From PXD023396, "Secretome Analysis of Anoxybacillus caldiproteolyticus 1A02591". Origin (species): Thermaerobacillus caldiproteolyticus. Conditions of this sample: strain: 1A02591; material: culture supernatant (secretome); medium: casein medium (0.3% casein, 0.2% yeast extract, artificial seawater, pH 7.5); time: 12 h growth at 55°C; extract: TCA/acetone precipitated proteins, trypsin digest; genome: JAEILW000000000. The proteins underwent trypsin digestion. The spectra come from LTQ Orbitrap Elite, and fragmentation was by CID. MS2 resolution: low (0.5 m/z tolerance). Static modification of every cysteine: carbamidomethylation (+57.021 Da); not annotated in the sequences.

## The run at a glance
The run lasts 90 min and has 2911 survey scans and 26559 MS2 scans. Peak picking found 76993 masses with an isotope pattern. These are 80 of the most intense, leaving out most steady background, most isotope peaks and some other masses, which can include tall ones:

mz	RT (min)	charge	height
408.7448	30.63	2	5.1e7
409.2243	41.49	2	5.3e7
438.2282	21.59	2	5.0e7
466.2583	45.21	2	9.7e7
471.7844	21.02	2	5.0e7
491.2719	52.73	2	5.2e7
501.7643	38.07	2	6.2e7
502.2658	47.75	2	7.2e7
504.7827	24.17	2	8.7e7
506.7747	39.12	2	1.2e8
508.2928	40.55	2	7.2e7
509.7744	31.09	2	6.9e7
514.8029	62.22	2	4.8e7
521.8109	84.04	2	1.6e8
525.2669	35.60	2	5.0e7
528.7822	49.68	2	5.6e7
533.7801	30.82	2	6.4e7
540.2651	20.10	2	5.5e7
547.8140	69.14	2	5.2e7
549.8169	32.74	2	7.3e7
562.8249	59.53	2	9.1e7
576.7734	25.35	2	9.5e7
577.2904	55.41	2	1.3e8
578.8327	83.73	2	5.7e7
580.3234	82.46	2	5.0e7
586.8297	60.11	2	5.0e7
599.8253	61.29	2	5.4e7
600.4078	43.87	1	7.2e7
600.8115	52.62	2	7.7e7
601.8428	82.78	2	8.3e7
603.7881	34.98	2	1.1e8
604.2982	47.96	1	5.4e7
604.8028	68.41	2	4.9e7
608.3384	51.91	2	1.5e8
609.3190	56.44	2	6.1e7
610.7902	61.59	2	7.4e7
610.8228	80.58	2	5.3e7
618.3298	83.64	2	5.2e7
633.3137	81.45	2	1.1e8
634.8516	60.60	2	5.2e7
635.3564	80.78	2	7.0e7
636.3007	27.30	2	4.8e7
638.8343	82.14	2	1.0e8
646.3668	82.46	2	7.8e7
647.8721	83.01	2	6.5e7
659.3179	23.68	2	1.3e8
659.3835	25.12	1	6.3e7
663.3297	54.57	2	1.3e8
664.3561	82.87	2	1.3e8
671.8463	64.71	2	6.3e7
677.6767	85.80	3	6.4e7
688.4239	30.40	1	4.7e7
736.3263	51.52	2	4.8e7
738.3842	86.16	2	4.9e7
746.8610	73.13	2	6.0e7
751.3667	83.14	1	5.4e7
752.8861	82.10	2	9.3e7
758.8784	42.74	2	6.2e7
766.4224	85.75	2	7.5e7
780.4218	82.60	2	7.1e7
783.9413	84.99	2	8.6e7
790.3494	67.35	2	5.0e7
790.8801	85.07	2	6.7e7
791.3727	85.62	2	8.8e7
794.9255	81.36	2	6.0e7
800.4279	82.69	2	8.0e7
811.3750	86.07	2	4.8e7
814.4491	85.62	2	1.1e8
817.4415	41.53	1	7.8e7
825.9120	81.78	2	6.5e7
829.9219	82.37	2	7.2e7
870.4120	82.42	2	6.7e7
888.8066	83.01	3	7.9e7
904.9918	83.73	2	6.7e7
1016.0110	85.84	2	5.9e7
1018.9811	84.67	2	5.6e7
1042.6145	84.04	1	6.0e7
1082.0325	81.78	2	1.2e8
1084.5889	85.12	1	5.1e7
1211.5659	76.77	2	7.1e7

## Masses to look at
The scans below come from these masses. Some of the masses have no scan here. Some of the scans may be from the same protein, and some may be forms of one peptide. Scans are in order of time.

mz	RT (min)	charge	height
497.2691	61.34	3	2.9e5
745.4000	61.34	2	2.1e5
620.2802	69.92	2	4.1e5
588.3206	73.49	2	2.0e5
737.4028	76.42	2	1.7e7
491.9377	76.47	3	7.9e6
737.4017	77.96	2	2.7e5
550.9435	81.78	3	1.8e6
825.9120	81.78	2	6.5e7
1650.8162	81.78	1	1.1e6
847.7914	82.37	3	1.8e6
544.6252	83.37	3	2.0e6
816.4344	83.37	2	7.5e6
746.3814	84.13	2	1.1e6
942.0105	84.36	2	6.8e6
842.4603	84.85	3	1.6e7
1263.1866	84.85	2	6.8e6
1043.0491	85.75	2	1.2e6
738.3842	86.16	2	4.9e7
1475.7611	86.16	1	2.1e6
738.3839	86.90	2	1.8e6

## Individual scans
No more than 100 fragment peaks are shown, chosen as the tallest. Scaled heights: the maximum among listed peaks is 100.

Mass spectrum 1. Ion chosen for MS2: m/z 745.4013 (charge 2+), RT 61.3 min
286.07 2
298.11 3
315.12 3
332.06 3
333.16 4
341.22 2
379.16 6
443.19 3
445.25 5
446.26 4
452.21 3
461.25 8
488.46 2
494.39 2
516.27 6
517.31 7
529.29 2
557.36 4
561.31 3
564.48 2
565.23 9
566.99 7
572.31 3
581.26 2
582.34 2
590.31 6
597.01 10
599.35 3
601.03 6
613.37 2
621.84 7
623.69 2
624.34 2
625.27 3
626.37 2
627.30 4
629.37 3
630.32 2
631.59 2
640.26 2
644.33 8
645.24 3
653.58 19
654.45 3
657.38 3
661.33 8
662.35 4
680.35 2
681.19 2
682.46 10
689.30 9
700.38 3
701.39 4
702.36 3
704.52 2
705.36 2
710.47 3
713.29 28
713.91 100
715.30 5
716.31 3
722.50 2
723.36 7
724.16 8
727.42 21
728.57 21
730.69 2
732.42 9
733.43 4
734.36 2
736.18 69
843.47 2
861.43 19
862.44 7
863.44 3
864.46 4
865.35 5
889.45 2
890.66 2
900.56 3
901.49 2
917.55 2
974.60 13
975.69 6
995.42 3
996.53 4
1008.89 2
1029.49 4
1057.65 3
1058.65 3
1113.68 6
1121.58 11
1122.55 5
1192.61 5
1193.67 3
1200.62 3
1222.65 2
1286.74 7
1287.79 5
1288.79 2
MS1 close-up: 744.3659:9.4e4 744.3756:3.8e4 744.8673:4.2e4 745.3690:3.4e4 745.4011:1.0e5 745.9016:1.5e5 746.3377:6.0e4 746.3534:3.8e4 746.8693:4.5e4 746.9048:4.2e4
Putative peptide: IALAM[Oxidation]IEAAEKEGK
Conf.: confident
Source protein: Cysteine synthase (HNR31_003544, A0A7W0BZF2, Thermaerobacillus caldiproteolyticus)
Marked peaks:
y3	333.16
y4	461.25
y5	590.31
y6	661.33
y7	732.42
y8	861.43
y9	974.60
y10	1121.58
y11	1192.61
y11 2+	597.01
y12 2+	653.58
y13 2+	689.30
b5	516.27
b6	629.37
b9	900.56
b10	1029.49
b12	1286.74
y5-H2O	572.31
y8-H2O	843.47
y6-NH3 or y12-H2O 2+	644.33
prec-H2O 2+	736.18
y6 13C	662.35
y7 13C	733.43
y8 13C	862.44
b9 13C	901.49
y9 13C	975.69
y10 13C	1122.55
y11 13C	1193.67
b12 13C	1287.79

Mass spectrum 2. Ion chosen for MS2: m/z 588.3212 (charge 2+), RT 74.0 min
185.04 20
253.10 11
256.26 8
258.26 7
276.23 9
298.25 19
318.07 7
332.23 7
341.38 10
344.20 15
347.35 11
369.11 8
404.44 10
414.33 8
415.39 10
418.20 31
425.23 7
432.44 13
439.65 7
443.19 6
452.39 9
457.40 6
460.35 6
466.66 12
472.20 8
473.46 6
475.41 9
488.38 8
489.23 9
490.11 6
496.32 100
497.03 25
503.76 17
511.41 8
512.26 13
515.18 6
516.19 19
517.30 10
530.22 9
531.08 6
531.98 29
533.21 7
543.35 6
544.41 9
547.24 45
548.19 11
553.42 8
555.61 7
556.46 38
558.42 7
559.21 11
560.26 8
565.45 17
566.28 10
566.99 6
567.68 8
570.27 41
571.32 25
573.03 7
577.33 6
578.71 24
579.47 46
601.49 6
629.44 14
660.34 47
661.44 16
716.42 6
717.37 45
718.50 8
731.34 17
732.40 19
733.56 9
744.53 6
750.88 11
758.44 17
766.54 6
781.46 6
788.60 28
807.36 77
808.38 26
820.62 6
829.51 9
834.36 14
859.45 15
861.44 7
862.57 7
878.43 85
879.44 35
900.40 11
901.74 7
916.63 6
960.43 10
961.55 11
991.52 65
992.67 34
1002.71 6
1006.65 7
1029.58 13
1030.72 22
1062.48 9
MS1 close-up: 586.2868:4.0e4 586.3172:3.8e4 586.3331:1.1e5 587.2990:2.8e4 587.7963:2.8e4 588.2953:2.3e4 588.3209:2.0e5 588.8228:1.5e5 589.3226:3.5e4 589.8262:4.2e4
Against scan 1, the neutral mass is about 314.16 Da lighter. The peaks in common include scan 1's b5, b6, b9 and b10. Shifted by that mass: that scan's y5 to 276.23 (y2 here), y7 to 418.20 (y4 here), y8 to 547.24 (y5 here), y9 to 660.34 (y6 here), y10 to 807.36 (y7 here).
Putative peptide: IALAM[Oxidation]IEAAEK
Conf.: confident
Source protein: Cysteine synthase (HNR31_003544, A0A7W0BZF2, Thermaerobacillus caldiproteolyticus)
Marked peaks:
y2	276.23
y4	418.20
y5	547.24
y6	660.34
y7	807.36
y8	878.43
y8 2+	439.65
y9	991.52
y9 2+	496.32
y10	1062.48
y10 2+	531.98
b2	185.04
b3	298.25
b4	369.11
b5	516.19
b6	629.44
b7	758.44
b8	829.51
b9	900.40
b10	1029.58
y5-NH3	530.22
y8-NH3	861.44
prec-H2O 2+	579.47
y5 13C	548.19
y6 13C	661.44
y7 13C	808.38
y8 13C	879.44
y9 13C	992.67

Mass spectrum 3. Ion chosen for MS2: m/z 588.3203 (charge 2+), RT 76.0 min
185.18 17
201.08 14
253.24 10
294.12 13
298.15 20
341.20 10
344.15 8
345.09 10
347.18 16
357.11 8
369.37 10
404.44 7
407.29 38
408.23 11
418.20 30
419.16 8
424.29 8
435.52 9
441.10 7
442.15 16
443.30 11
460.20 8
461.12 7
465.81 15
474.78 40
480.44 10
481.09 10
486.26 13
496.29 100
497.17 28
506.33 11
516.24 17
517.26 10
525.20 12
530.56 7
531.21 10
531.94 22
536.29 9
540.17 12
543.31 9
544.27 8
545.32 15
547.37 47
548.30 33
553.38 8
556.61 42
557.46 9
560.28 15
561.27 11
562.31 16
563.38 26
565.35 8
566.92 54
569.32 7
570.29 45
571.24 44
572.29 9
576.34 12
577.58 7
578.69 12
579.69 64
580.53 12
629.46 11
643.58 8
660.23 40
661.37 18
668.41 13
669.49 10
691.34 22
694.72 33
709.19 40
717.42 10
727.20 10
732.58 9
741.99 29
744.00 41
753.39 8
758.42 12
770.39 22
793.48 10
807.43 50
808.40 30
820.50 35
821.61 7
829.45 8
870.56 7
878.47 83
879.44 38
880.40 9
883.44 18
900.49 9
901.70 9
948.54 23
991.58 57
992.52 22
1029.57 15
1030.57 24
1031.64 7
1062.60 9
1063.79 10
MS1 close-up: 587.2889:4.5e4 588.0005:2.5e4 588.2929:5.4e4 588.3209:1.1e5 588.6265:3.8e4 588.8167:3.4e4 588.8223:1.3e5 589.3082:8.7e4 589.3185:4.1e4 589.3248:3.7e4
The same precursor as scan 2, but 2 min later. The peaks in common include scan 2's y5, y6, y7, y8, y9, y9 2+, y10 and y10 2+.
Putative peptide: IALAM[Oxidation]IEAAEK
Conf.: confident
Source protein: Cysteine synthase (HNR31_003544, A0A7W0BZF2, Thermaerobacillus caldiproteolyticus)
Marked peaks:
y3	347.18
y4	418.20
y5	547.37
y6	660.23
y7	807.43
y7 2+	404.44
y8	878.47
y9	991.58
y9 2+	496.29
y10	1062.60
y10 2+	531.94
b2	185.18
b3	298.15
b4	369.37
b5	516.24
b6	629.46
b7	758.42
b8	829.45
b9	900.49
b10	1029.57
prec-H2O 2+	579.69
y4 13C	419.16
y6 13C	661.37
y7 13C	808.40
y8 13C	879.44
y9 13C	992.52

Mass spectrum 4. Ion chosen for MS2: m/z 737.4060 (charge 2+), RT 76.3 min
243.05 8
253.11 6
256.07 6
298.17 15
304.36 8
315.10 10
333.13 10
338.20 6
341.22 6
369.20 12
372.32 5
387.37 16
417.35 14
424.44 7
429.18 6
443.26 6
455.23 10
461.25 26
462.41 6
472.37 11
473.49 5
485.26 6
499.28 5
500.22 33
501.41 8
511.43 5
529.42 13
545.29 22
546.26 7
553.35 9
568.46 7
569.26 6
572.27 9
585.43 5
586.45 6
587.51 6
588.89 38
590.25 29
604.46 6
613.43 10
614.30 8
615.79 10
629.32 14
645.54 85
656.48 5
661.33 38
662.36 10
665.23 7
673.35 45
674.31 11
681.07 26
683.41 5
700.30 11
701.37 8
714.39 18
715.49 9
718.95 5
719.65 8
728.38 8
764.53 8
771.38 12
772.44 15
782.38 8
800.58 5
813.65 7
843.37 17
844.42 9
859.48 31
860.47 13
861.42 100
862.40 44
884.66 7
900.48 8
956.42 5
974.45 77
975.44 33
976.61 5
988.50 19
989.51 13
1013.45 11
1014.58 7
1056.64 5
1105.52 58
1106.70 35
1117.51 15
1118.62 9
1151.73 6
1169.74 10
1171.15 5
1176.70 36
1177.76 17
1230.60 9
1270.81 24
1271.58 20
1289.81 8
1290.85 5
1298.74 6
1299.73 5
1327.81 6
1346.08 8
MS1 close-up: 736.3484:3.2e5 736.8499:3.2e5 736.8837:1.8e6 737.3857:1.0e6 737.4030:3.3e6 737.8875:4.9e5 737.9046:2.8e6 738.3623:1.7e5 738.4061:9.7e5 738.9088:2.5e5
Relative to scan 1, the neutral mass is about 15.99 Da lighter. The peaks in common include that scan's y3, y4, y5, y6, y8 and y9. Moved by the same mass: scan 1's b5 to 500.22, b6 to 613.43, b10 to 1013.45, y10 to 1105.52, y11 to 1176.70.
Putative peptide: IALAMIEAAEKEGK
Conf.: confident
Source protein: Cysteine synthase (HNR31_003544, A0A7W0BZF2, Thermaerobacillus caldiproteolyticus)
Marked peaks:
y3	333.13
y4	461.25
y5	590.25
y6	661.33
y8	861.42
y9	974.45
y10	1105.52
y10 2+	553.35
y11	1176.70
y11 2+	588.89
y12 2+	645.54
y13 2+	681.07
b3	298.17
b4	369.20
b5	500.22
b6	613.43
b10	1013.45
b13	1327.81
y3-H2O	315.10
y4-H2O	443.26
y5-H2O	572.27
y8-H2O	843.37
y9-H2O	956.42
a4	341.22
a5	472.37
a6	585.43
y7-H2O or a7	714.39
prec-H2O 2+	728.38
y4 13C	462.41
b5 13C	501.41
y6 13C	662.36
y8 13C	862.40
y9 13C	975.44
b10 13C	1014.58
y10 13C	1106.70
y11 13C	1177.76

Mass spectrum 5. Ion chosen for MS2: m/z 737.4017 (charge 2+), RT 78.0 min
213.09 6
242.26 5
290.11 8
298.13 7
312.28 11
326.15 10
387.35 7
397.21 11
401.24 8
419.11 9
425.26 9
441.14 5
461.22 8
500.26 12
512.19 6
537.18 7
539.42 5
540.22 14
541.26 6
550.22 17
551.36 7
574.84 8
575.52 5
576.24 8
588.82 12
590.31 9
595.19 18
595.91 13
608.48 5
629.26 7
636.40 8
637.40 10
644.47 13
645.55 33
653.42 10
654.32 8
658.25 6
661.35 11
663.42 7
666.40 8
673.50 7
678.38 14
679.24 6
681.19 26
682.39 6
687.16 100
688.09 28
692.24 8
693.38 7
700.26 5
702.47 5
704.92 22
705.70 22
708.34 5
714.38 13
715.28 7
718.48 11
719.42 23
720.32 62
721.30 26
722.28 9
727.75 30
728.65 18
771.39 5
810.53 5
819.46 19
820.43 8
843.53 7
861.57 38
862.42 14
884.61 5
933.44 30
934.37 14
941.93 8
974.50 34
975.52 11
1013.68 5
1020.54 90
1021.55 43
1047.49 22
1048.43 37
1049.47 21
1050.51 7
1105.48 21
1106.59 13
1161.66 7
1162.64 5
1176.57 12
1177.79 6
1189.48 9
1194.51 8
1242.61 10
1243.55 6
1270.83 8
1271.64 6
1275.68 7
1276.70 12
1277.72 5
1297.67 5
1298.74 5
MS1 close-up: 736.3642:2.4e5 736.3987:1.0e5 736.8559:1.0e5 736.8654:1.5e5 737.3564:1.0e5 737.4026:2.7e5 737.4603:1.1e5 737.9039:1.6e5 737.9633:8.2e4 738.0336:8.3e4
The same precursor as scan 4, but 2 min later. Shared peaks include that scan's y6, y8, y9, y10, y11, y11 2+, y12 2+ and y13 2+.
Putative peptide: IALAMIEAAEKEGK
Conf.: confident
Source protein: Cysteine synthase (HNR31_003544, A0A7W0BZF2, Thermaerobacillus caldiproteolyticus)
Marked peaks:
y4	461.22
y5	590.31
y6	661.35
y8	861.57
y9	974.50
y10	1105.48
y11	1176.57
y11 2+	588.82
y12 2+	645.55
y13 2+	681.19
b3	298.13
b5	500.26
b9	884.61
b10	1013.68
b12	1270.83
y8-H2O	843.53
y7-H2O or a7	714.38
y8 13C	862.42
y9 13C	975.52
y10 13C	1106.59

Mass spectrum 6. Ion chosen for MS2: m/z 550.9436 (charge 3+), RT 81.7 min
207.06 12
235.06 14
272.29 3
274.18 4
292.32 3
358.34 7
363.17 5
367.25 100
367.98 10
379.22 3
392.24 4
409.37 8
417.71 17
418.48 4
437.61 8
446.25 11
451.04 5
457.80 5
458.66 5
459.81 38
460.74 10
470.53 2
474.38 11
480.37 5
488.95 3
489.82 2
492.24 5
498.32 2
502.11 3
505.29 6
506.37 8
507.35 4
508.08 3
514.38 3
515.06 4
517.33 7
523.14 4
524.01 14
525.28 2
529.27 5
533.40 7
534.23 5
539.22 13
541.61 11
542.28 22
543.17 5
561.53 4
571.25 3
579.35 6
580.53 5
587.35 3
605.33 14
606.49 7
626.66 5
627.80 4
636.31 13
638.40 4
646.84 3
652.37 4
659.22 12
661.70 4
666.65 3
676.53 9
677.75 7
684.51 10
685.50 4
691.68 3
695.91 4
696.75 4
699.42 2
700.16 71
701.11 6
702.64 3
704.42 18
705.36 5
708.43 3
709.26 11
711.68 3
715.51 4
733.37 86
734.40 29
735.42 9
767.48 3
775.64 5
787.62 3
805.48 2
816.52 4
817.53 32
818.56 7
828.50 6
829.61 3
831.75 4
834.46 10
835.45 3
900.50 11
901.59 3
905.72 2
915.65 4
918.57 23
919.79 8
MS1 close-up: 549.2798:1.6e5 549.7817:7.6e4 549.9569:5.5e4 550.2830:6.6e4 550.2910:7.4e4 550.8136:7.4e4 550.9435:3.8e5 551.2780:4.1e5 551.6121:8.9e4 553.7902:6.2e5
Putative peptide: AYGAELVLTPGSEGMR
Conf.: confident
Source protein: Cysteine synthase (HNR31_003544, A0A7W0BZF2, Thermaerobacillus caldiproteolyticus)
Marked peaks:
y5	579.35
y6	636.31
y7	733.37
y7 2+	367.25
y8	834.46
y8 2+	417.71
y9 2+	474.38
y10 2+	524.01
y14 2+	709.26
b2	235.06
b6	605.33
b7	704.42
b8	817.53
b9	918.57
b9 2+	459.81
b3-H2O	274.18
b6-H2O	587.35
b9-H2O	900.50
a2	207.06
b6 13C	606.49
b7 13C	705.36
y7 13C	734.40
b8 13C	818.56
y8 13C	835.45
b9-H2O 13C	901.59

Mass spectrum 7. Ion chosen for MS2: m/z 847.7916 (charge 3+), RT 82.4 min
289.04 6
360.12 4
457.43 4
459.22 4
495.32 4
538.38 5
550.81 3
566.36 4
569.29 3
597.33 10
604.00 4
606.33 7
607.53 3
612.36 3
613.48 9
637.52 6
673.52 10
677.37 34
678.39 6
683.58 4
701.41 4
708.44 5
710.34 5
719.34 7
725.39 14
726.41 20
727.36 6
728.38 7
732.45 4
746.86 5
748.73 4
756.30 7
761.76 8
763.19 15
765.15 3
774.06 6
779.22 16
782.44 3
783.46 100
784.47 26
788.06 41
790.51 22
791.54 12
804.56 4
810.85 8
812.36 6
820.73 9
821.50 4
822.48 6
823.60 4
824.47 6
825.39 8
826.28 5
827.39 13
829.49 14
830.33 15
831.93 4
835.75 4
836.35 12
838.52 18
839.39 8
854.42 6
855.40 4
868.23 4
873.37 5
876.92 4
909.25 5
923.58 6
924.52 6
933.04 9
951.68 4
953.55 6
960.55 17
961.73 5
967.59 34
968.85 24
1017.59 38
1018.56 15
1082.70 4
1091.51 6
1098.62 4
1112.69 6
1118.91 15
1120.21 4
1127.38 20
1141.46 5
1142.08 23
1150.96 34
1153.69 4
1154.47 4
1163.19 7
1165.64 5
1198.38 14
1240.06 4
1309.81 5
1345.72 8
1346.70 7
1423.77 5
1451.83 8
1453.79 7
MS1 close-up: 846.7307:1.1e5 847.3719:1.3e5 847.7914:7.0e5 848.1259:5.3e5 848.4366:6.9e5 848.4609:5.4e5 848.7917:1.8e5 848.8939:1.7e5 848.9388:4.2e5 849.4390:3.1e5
Putative peptide: LKPGDTIIEPTSGNTGIGLAM[Oxidation]VAAAK
Conf.: confident
Source protein: Cysteine synthase (HNR31_003544, A0A7W0BZF2, Thermaerobacillus caldiproteolyticus)
Marked peaks:
y5	459.22
y6	606.33
y7	677.37
y8	790.51
y10	960.55
y11	1017.59
y17 2+	788.06
y24 2+	1150.96
b6	612.36
b7	725.39
b8	838.52
b9	967.59
b11	1165.64
b13	1309.81
b14	1423.77
b15 2+	763.19
b19 2+	933.04
b20 2+	968.85
b23 2+	1127.38
b25 2+	1198.38
y9-H2O	829.49
b7-NH3	708.44
y24-NH3 2+ or y24-H2O 2+	1142.08
y7 13C	678.39
b8 13C	839.39
y10 13C	961.73
y11 13C	1018.56

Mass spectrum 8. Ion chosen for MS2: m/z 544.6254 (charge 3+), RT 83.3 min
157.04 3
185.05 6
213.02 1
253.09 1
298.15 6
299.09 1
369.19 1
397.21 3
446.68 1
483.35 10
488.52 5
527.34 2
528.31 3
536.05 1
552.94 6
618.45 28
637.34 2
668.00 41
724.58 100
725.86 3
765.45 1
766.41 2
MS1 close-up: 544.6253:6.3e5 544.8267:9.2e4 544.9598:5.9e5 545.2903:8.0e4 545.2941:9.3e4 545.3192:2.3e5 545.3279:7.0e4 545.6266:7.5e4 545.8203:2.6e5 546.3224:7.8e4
Putative peptide: AILVMPDTMSLERR
Conf.: fairly confident
Source protein: Cysteine synthase (HNR31_003544, A0A7W0BZF2, Thermaerobacillus caldiproteolyticus)
Marked peaks:
y9 2+	552.94
y10 2+	618.45
y11 2+	668.00
y12 2+	724.58
y12 3+	483.35
b2	185.05
b3	298.15
b4	397.21
b5	528.31

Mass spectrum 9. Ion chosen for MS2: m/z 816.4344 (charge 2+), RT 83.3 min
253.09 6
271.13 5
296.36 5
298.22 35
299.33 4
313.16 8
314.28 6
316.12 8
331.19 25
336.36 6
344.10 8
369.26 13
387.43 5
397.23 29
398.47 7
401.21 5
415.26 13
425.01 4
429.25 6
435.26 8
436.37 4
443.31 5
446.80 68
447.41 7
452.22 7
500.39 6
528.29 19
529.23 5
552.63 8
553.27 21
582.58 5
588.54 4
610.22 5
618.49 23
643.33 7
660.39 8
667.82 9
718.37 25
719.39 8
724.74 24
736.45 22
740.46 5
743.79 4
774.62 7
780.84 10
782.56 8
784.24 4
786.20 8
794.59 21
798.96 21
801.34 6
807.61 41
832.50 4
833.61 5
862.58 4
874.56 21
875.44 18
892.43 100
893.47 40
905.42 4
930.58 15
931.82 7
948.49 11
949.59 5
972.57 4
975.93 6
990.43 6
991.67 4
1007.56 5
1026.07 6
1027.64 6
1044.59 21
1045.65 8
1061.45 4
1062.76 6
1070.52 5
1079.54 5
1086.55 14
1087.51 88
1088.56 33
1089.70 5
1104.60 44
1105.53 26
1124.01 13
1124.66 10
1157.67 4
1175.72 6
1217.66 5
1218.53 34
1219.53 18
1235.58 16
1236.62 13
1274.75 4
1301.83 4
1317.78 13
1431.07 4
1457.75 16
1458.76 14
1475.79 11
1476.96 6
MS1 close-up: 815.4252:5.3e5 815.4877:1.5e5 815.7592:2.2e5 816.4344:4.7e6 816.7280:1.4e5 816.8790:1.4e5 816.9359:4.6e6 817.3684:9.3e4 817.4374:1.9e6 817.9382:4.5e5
Same neutral mass as scan 8, in a different charge state and at about the same time. The peaks in common include that scan's b3, b4, b5, y9 2+, y10 2+ and y11 2+.
Putative peptide: AILVMPDTMSLERR
Conf.: confident
Source protein: Cysteine synthase (HNR31_003544, A0A7W0BZF2, Thermaerobacillus caldiproteolyticus)
Marked peaks:
y2	331.19
y5	660.39
y7	892.43
y7 2+	446.80
y8	1007.56
y9	1104.60
y9 2+	553.27
y10	1235.58
y10 2+	618.49
y11 2+	667.82
y13 2+	780.84
b3	298.22
b4	397.23
b5	528.29
b7	740.46
b9	972.57
b13	1457.75
y2-H2O	313.16
y3-NH3	443.31
y5-NH3	643.33
y8-NH3	990.43
y9-H2O	1086.55
y9-NH3	1087.51
y10-NH3	1218.53
a4	369.26
a5	500.39
prec-H2O 2+	807.61
b5 13C	529.23
y7 13C	893.47
y9-NH3 13C	1088.56
y9 13C	1105.53
y10-NH3 13C	1219.53
y10 13C	1236.62
b13 13C	1458.76

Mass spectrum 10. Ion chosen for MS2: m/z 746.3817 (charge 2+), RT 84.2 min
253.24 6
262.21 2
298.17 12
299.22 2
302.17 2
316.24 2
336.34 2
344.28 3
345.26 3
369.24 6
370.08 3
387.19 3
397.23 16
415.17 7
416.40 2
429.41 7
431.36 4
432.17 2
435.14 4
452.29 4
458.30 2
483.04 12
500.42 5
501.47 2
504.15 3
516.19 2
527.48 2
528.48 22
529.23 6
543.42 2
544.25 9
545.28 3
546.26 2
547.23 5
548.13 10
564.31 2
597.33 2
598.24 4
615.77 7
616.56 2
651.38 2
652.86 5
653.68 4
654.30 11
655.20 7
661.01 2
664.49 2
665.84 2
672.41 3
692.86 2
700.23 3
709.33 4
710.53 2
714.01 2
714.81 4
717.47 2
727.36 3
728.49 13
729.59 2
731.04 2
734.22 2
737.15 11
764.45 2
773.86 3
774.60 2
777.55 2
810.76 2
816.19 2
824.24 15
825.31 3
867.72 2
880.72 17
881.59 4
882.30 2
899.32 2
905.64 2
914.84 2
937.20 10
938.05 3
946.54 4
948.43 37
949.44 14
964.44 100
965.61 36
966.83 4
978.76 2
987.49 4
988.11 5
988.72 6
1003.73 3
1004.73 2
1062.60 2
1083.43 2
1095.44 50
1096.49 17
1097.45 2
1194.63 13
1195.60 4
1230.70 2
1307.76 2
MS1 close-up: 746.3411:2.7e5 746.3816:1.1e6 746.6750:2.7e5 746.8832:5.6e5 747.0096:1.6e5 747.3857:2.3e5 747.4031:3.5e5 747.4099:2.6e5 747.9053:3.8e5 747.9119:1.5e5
Compared with scan 9, the neutral mass is about 140.11 Da lighter. Recurring here: scan 9's b3, b4 and b5. Moved by the same mass, divided by the ion's charge: scan 9's y9 to 964.44 (y8 here), y9 2+ to 483.04 (y8 2+ here), y10 to 1095.44 (y9 here), y10 2+ to 548.13 (y9 2+ here).
Putative peptide: AILVMPDTM[Oxidation]SLER
Conf.: confident
Source protein: Cysteine synthase (HNR31_003544, A0A7W0BZF2, Thermaerobacillus caldiproteolyticus)
Marked peaks:
y4	504.15
y5	651.38
y8	964.44
y8 2+	483.04
y9	1095.44
y9 2+	548.13
y10	1194.63
y11 2+	654.30
b3	298.17
b4	397.23
b5	528.48
a4	369.24
a5	500.42
a6	597.33
prec-H2O 2+	737.15
y8 13C	965.61
y9 13C	1096.49
y10 13C	1195.60

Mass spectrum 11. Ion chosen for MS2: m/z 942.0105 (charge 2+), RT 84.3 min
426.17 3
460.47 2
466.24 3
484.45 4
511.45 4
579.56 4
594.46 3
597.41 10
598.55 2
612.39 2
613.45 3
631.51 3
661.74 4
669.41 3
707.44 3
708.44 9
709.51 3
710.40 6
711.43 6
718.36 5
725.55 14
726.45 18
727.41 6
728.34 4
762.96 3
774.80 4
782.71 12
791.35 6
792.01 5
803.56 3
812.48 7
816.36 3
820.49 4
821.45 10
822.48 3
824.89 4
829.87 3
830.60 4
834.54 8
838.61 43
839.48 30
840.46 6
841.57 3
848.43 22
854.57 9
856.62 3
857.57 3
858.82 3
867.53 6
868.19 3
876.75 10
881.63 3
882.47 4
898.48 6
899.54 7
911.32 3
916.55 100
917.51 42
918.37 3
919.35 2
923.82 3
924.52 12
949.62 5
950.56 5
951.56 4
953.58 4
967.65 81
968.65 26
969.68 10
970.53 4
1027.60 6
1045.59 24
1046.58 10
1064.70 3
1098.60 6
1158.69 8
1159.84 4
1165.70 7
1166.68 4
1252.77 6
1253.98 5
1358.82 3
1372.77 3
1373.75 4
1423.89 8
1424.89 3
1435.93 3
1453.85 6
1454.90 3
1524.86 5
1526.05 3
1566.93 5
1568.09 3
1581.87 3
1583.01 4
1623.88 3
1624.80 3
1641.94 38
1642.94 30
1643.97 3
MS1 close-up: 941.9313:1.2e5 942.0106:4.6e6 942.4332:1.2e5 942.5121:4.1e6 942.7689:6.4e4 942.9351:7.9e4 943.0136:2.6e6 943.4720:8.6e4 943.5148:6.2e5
Relative to scan 7, the neutral mass is about 658.35 Da lighter. Shared peaks include scan 7's b6, b7, b8, b9, b11 and b14.
Putative peptide: LKPGDTIIEPTSGNTGIGL
Conf.: confident
Source protein: Cysteine synthase (HNR31_003544, A0A7W0BZF2, Thermaerobacillus caldiproteolyticus)
Marked peaks:
y5	460.47
y7	631.51
y10	916.55
y11	1045.59
y12	1158.69
y14	1372.77
y17	1641.94
b5	511.45
b6	612.39
b7	725.55
b8	838.61
b9	967.65
b10	1064.70
b11	1165.70
b12	1252.77
b14	1423.89
b15	1524.86
b16	1581.87
y7-H2O	613.45
y10-H2O	898.48
y10-NH3	899.54
y11-H2O	1027.60
y17-H2O	1623.88
b6-H2O	594.46
b7-H2O	707.44
b7-NH3	708.44
b8-H2O	820.49
b8-NH3	821.45
b9-H2O	949.62
b9-NH3	950.56
b16-H2O 2+	782.71
b18 2+ or y18-H2O 2+	876.75
b7-NH3 13C	709.51
b8-NH3 13C	822.48
b8 13C	839.48
y10 13C	917.51
b9-NH3 13C	951.56
b9 13C	968.65
y11 13C	1046.58
y12 13C	1159.84
b11 13C	1166.68
b14 13C	1424.89
b15 13C	1526.05
y17 13C	1642.94

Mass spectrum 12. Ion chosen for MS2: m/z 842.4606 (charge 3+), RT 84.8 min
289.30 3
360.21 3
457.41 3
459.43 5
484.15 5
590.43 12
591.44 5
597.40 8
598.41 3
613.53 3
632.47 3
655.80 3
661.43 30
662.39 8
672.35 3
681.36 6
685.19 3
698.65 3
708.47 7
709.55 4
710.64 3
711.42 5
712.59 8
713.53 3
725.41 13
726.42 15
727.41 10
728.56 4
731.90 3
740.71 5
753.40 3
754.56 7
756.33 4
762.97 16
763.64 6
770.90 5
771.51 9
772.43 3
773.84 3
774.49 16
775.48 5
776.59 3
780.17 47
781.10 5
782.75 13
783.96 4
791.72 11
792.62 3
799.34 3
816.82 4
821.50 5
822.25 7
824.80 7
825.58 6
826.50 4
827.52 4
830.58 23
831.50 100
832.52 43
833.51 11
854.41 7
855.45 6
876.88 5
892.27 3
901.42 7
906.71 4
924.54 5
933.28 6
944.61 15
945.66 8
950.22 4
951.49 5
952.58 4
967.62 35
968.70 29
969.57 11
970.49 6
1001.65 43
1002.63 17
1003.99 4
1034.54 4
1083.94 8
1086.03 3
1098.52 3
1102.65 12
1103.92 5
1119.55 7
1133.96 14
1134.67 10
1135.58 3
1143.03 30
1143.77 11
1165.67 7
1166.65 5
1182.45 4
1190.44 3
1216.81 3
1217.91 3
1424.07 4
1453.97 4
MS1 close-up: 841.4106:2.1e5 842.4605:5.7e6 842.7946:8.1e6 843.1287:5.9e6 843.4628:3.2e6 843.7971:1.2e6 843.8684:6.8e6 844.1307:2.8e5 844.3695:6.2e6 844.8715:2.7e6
Relative to scan 7, the neutral mass is about 15.99 Da lighter. Shared peaks include that scan's b7, b9, b11, b15 2+ and y5. Moved by the same mass: scan 7's y6 to 590.43, y7 to 661.43, y8 to 774.49, y10 to 944.61, y11 to 1001.65.
Putative peptide: LKPGDTIIEPTSGNTGIGLAMVAAAK
Conf.: confident
Source protein: Cysteine synthase (HNR31_003544, A0A7W0BZF2, Thermaerobacillus caldiproteolyticus)
Marked peaks:
y3	289.30
y4	360.21
y5	459.43
y6	590.43
y7	661.43
y8	774.49
y9	831.50
y10	944.61
y11	1001.65
y12	1102.65
y13	1216.81
y17 2+	780.17
y24 2+	1143.03
b7	725.41
b9	967.62
b11	1165.67
b14 2+	712.59
b15 2+	762.97
b16 2+	791.72
b22 2+	1083.94
b7-NH3	708.47
b8-NH3	821.50
y6 13C	591.44
y7 13C	662.39
b7-NH3 13C	709.55
y8 13C	775.48
y9 13C	832.52
y10 13C	945.66
y11 13C	1002.63
b11 13C	1166.65
y13 13C	1217.91

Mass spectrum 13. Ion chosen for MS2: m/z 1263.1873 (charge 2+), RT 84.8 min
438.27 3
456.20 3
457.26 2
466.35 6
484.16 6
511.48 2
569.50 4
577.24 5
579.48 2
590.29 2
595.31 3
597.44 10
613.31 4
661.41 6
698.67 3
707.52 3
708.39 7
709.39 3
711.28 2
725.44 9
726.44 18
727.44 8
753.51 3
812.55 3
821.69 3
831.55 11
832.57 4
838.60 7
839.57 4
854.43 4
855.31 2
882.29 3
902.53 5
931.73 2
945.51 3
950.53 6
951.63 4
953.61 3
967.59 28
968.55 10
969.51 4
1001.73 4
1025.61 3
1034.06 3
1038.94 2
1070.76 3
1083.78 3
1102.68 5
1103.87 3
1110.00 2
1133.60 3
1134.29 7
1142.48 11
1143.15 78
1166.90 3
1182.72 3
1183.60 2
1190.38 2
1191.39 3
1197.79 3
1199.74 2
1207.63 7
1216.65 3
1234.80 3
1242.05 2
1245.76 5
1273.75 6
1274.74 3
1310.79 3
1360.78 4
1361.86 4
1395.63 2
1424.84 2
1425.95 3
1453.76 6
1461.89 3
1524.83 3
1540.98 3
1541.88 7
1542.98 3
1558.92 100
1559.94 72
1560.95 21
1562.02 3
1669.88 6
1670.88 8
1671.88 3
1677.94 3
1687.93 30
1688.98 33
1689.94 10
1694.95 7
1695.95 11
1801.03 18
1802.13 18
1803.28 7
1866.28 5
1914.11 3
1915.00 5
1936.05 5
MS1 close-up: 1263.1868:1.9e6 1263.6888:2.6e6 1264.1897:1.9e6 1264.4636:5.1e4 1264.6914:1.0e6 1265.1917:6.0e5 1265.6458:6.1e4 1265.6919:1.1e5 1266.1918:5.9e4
The same neutral mass as scan 12, at another charge and at about the same time. The peaks in common include scan 12's b7, b9, y7, y9, y11, y12 and y13.
Putative peptide: LKPGDTIIEPTSGNTGIGLAMVAAAK
Conf.: confident
Source protein: Cysteine synthase (HNR31_003544, A0A7W0BZF2, Thermaerobacillus caldiproteolyticus)
Marked peaks:
y7	661.41
y9	831.55
y11	1001.73
y12	1102.68
y13	1216.65
y14	1273.75
y15	1360.78
y16	1461.89
y17	1558.92
y18	1687.93
y19	1801.03
y20	1914.11
y24 2+	1142.48
b5	511.48
b7	725.44
b8	838.60
b9	967.59
b15	1524.83
b17	1694.95
b20	1936.05
y13-NH3	1199.74
y17-NH3	1541.88
y18-H2O	1669.88
y18-NH3	1670.88
b6-NH3	595.31
b7-H2O	707.52
b7-NH3	708.39
b8-NH3	821.69
b9-NH3	950.53
b12-H2O	1234.80
b17-NH3	1677.94
b7-NH3 13C	709.39
y9 13C	832.57
b8 13C	839.57
b9-NH3 13C	951.63
b9 13C	968.55
y12 13C	1103.87
y14 13C	1274.74
y15 13C	1361.86
y17-NH3 13C	1542.98
y17 13C	1559.94
y18-NH3 13C	1671.88
y18 13C	1688.98
y19 13C	1802.13

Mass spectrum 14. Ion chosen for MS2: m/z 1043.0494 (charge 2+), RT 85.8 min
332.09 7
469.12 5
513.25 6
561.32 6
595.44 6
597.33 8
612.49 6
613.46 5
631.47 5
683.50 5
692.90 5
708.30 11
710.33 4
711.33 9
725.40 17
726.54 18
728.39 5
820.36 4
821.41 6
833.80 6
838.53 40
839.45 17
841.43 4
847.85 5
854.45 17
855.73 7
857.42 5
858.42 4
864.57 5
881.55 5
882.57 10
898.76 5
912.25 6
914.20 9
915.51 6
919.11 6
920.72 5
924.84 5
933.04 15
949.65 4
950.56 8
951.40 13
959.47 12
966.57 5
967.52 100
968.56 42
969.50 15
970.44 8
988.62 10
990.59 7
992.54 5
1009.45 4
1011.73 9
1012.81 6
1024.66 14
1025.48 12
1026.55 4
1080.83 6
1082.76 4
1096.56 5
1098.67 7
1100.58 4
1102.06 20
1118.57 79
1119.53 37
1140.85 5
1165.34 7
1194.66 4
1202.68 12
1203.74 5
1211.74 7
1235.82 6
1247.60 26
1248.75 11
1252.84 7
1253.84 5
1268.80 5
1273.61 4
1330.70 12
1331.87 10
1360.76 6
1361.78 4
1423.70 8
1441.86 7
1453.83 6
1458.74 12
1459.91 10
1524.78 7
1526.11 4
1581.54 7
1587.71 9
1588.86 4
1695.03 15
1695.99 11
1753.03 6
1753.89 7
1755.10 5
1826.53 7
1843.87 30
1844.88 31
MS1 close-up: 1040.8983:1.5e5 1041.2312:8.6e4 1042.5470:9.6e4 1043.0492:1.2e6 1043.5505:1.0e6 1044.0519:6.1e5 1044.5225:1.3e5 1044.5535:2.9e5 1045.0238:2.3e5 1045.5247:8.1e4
Against scan 11, the neutral mass is about 202.08 Da heavier. The peaks in common include scan 11's b6, b7, b8, b9, b14 and b15. Moved by the same mass: that scan's y10 to 1118.57 (y12 here), y11 to 1247.60 (y13 here), y12 to 1360.76 (y14 here), y17 to 1843.87 (y19 here).
Putative peptide: LKPGDTIIEPTSGNTGIGLAM
Conf.: confident
Source protein: Cysteine synthase (HNR31_003544, A0A7W0BZF2, Thermaerobacillus caldiproteolyticus)
Marked peaks:
y6	561.32
y12	1118.57
y13	1247.60
y14	1360.76
y19	1843.87
b6	612.49
b7	725.40
b8	838.53
b9	967.52
b14	1423.70
b15	1524.78
b17	1695.03
b19 2+	933.04
y12-H2O	1100.58
b6-NH3	595.44
b7-NH3	708.30
b8-NH3	821.41
b9-H2O	949.65
b9-NH3	950.56
b8 13C	839.45
b9 13C	968.56
y12 13C	1119.53
y13 13C	1248.75
y14 13C	1361.78
b17 13C	1695.99
y19 13C	1844.88

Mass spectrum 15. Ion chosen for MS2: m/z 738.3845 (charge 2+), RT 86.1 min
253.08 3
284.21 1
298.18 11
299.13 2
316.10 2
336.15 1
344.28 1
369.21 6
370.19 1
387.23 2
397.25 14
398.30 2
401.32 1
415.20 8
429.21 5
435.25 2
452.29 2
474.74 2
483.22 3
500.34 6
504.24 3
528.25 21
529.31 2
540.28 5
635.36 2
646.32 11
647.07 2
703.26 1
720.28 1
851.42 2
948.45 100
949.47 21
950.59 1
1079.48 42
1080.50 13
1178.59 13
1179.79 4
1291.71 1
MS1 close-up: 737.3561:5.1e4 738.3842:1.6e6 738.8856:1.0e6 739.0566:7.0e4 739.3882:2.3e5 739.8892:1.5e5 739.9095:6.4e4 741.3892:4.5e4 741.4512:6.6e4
Compared with scan 10, the neutral mass is about 15.99 Da lighter. Recurring here: scan 10's b3, b4, b5 and y4. Moved by the same mass, divided by the ion's charge: scan 10's y5 to 635.36, y8 to 948.45, y9 to 1079.48, y9 2+ to 540.28, y10 to 1178.59.
Putative peptide: AILVMPDTMSLER
Conf.: confident
Source protein: Cysteine synthase (HNR31_003544, A0A7W0BZF2, Thermaerobacillus caldiproteolyticus)
Marked peaks:
y4	504.24
y5	635.36
y8	948.45
y9	1079.48
y9 2+	540.28
y10	1178.59
y11 2+	646.32
b3	298.18
b4	397.25
b5	528.25
a4	369.21
a5	500.34
b4 13C	398.30
b5 13C	529.31
y8 13C	949.47
y9 13C	1080.50

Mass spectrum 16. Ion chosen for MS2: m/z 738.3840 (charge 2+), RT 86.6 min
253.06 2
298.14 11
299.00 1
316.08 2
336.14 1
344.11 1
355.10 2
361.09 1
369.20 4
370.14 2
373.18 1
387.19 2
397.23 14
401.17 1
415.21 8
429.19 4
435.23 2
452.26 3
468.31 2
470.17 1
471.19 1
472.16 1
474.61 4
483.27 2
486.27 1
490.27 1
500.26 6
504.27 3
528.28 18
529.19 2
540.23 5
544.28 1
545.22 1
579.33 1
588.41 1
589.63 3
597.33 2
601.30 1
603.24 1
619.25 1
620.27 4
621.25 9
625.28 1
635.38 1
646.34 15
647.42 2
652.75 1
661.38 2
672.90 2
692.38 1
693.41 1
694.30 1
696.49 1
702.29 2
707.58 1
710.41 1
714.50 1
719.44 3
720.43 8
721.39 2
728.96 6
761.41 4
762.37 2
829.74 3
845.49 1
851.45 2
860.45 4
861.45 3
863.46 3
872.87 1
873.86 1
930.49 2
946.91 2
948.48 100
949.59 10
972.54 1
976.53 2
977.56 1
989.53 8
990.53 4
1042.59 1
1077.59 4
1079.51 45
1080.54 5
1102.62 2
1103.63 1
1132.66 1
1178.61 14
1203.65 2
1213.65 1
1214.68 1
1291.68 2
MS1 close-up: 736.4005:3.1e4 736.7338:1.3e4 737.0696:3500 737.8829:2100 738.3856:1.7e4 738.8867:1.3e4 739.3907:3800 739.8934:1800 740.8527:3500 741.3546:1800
Same precursor as scan 15. Shared peaks include that scan's b4, b5, y4, y8, y9, y9 2+, y10 and y11 2+.
Putative peptide: AILVMPDTMSLER
Conf.: confident
Source protein: Cysteine synthase (HNR31_003544, A0A7W0BZF2, Thermaerobacillus caldiproteolyticus)
Marked peaks:
y4	504.27
y8	948.48
y9	1079.51
y9 2+	540.23
y10	1178.61
y11 2+	646.34
b3	298.14
b4	397.23
b5	528.28
y6-NH3	719.44
a5	500.26
b5 13C	529.19
y8 13C	949.59
y9 13C	1080.54

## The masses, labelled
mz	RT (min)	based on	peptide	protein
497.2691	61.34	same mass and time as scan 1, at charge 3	IALAM[Oxidation]IEAAEKEGK	Cysteine synthase (A0A7W0BZF2)
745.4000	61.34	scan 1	IALAM[Oxidation]IEAAEKEGK	Cysteine synthase (A0A7W0BZF2)
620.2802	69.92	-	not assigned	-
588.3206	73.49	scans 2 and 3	IALAM[Oxidation]IEAAEK	Cysteine synthase (A0A7W0BZF2)
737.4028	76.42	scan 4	IALAMIEAAEKEGK	Cysteine synthase (A0A7W0BZF2)
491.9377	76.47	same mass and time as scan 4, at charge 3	IALAMIEAAEKEGK	Cysteine synthase (A0A7W0BZF2)
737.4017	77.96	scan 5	IALAMIEAAEKEGK	Cysteine synthase (A0A7W0BZF2)
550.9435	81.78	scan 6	AYGAELVLTPGSEGMR	Cysteine synthase (A0A7W0BZF2)
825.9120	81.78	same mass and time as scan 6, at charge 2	AYGAELVLTPGSEGMR	Cysteine synthase (A0A7W0BZF2)
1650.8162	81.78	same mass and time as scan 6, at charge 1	AYGAELVLTPGSEGMR	Cysteine synthase (A0A7W0BZF2)
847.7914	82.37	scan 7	LKPGDTIIEPTSGNTGIGLAM[Oxidation]VAAAK	Cysteine synthase (A0A7W0BZF2)
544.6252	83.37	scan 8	AILVMPDTMSLERR	Cysteine synthase (A0A7W0BZF2)
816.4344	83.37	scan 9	AILVMPDTMSLERR	Cysteine synthase (A0A7W0BZF2)
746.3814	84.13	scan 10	AILVMPDTM[Oxidation]SLER	Cysteine synthase (A0A7W0BZF2)
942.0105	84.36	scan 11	LKPGDTIIEPTSGNTGIGL	Cysteine synthase (A0A7W0BZF2)
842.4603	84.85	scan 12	LKPGDTIIEPTSGNTGIGLAMVAAAK	Cysteine synthase (A0A7W0BZF2)
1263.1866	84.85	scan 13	LKPGDTIIEPTSGNTGIGLAMVAAAK	Cysteine synthase (A0A7W0BZF2)
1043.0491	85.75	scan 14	LKPGDTIIEPTSGNTGIGLAM	Cysteine synthase (A0A7W0BZF2)
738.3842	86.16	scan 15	AILVMPDTMSLER	Cysteine synthase (A0A7W0BZF2)
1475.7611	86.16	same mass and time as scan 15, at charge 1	AILVMPDTMSLER	Cysteine synthase (A0A7W0BZF2)
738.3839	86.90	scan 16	AILVMPDTMSLER	Cysteine synthase (A0A7W0BZF2)

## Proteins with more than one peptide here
- Scans 1, 2, 3, 4, 5, 6, 7, 8, 9, 10, 11, 12, 13, 14, 15 and 16: 8 peptides of Cysteine synthase (HNR31_003544, A0A7W0BZF2, Thermaerobacillus caldiproteolyticus). These scans cover residues 48-87, 91-104 and 109-124 of its 308 residues.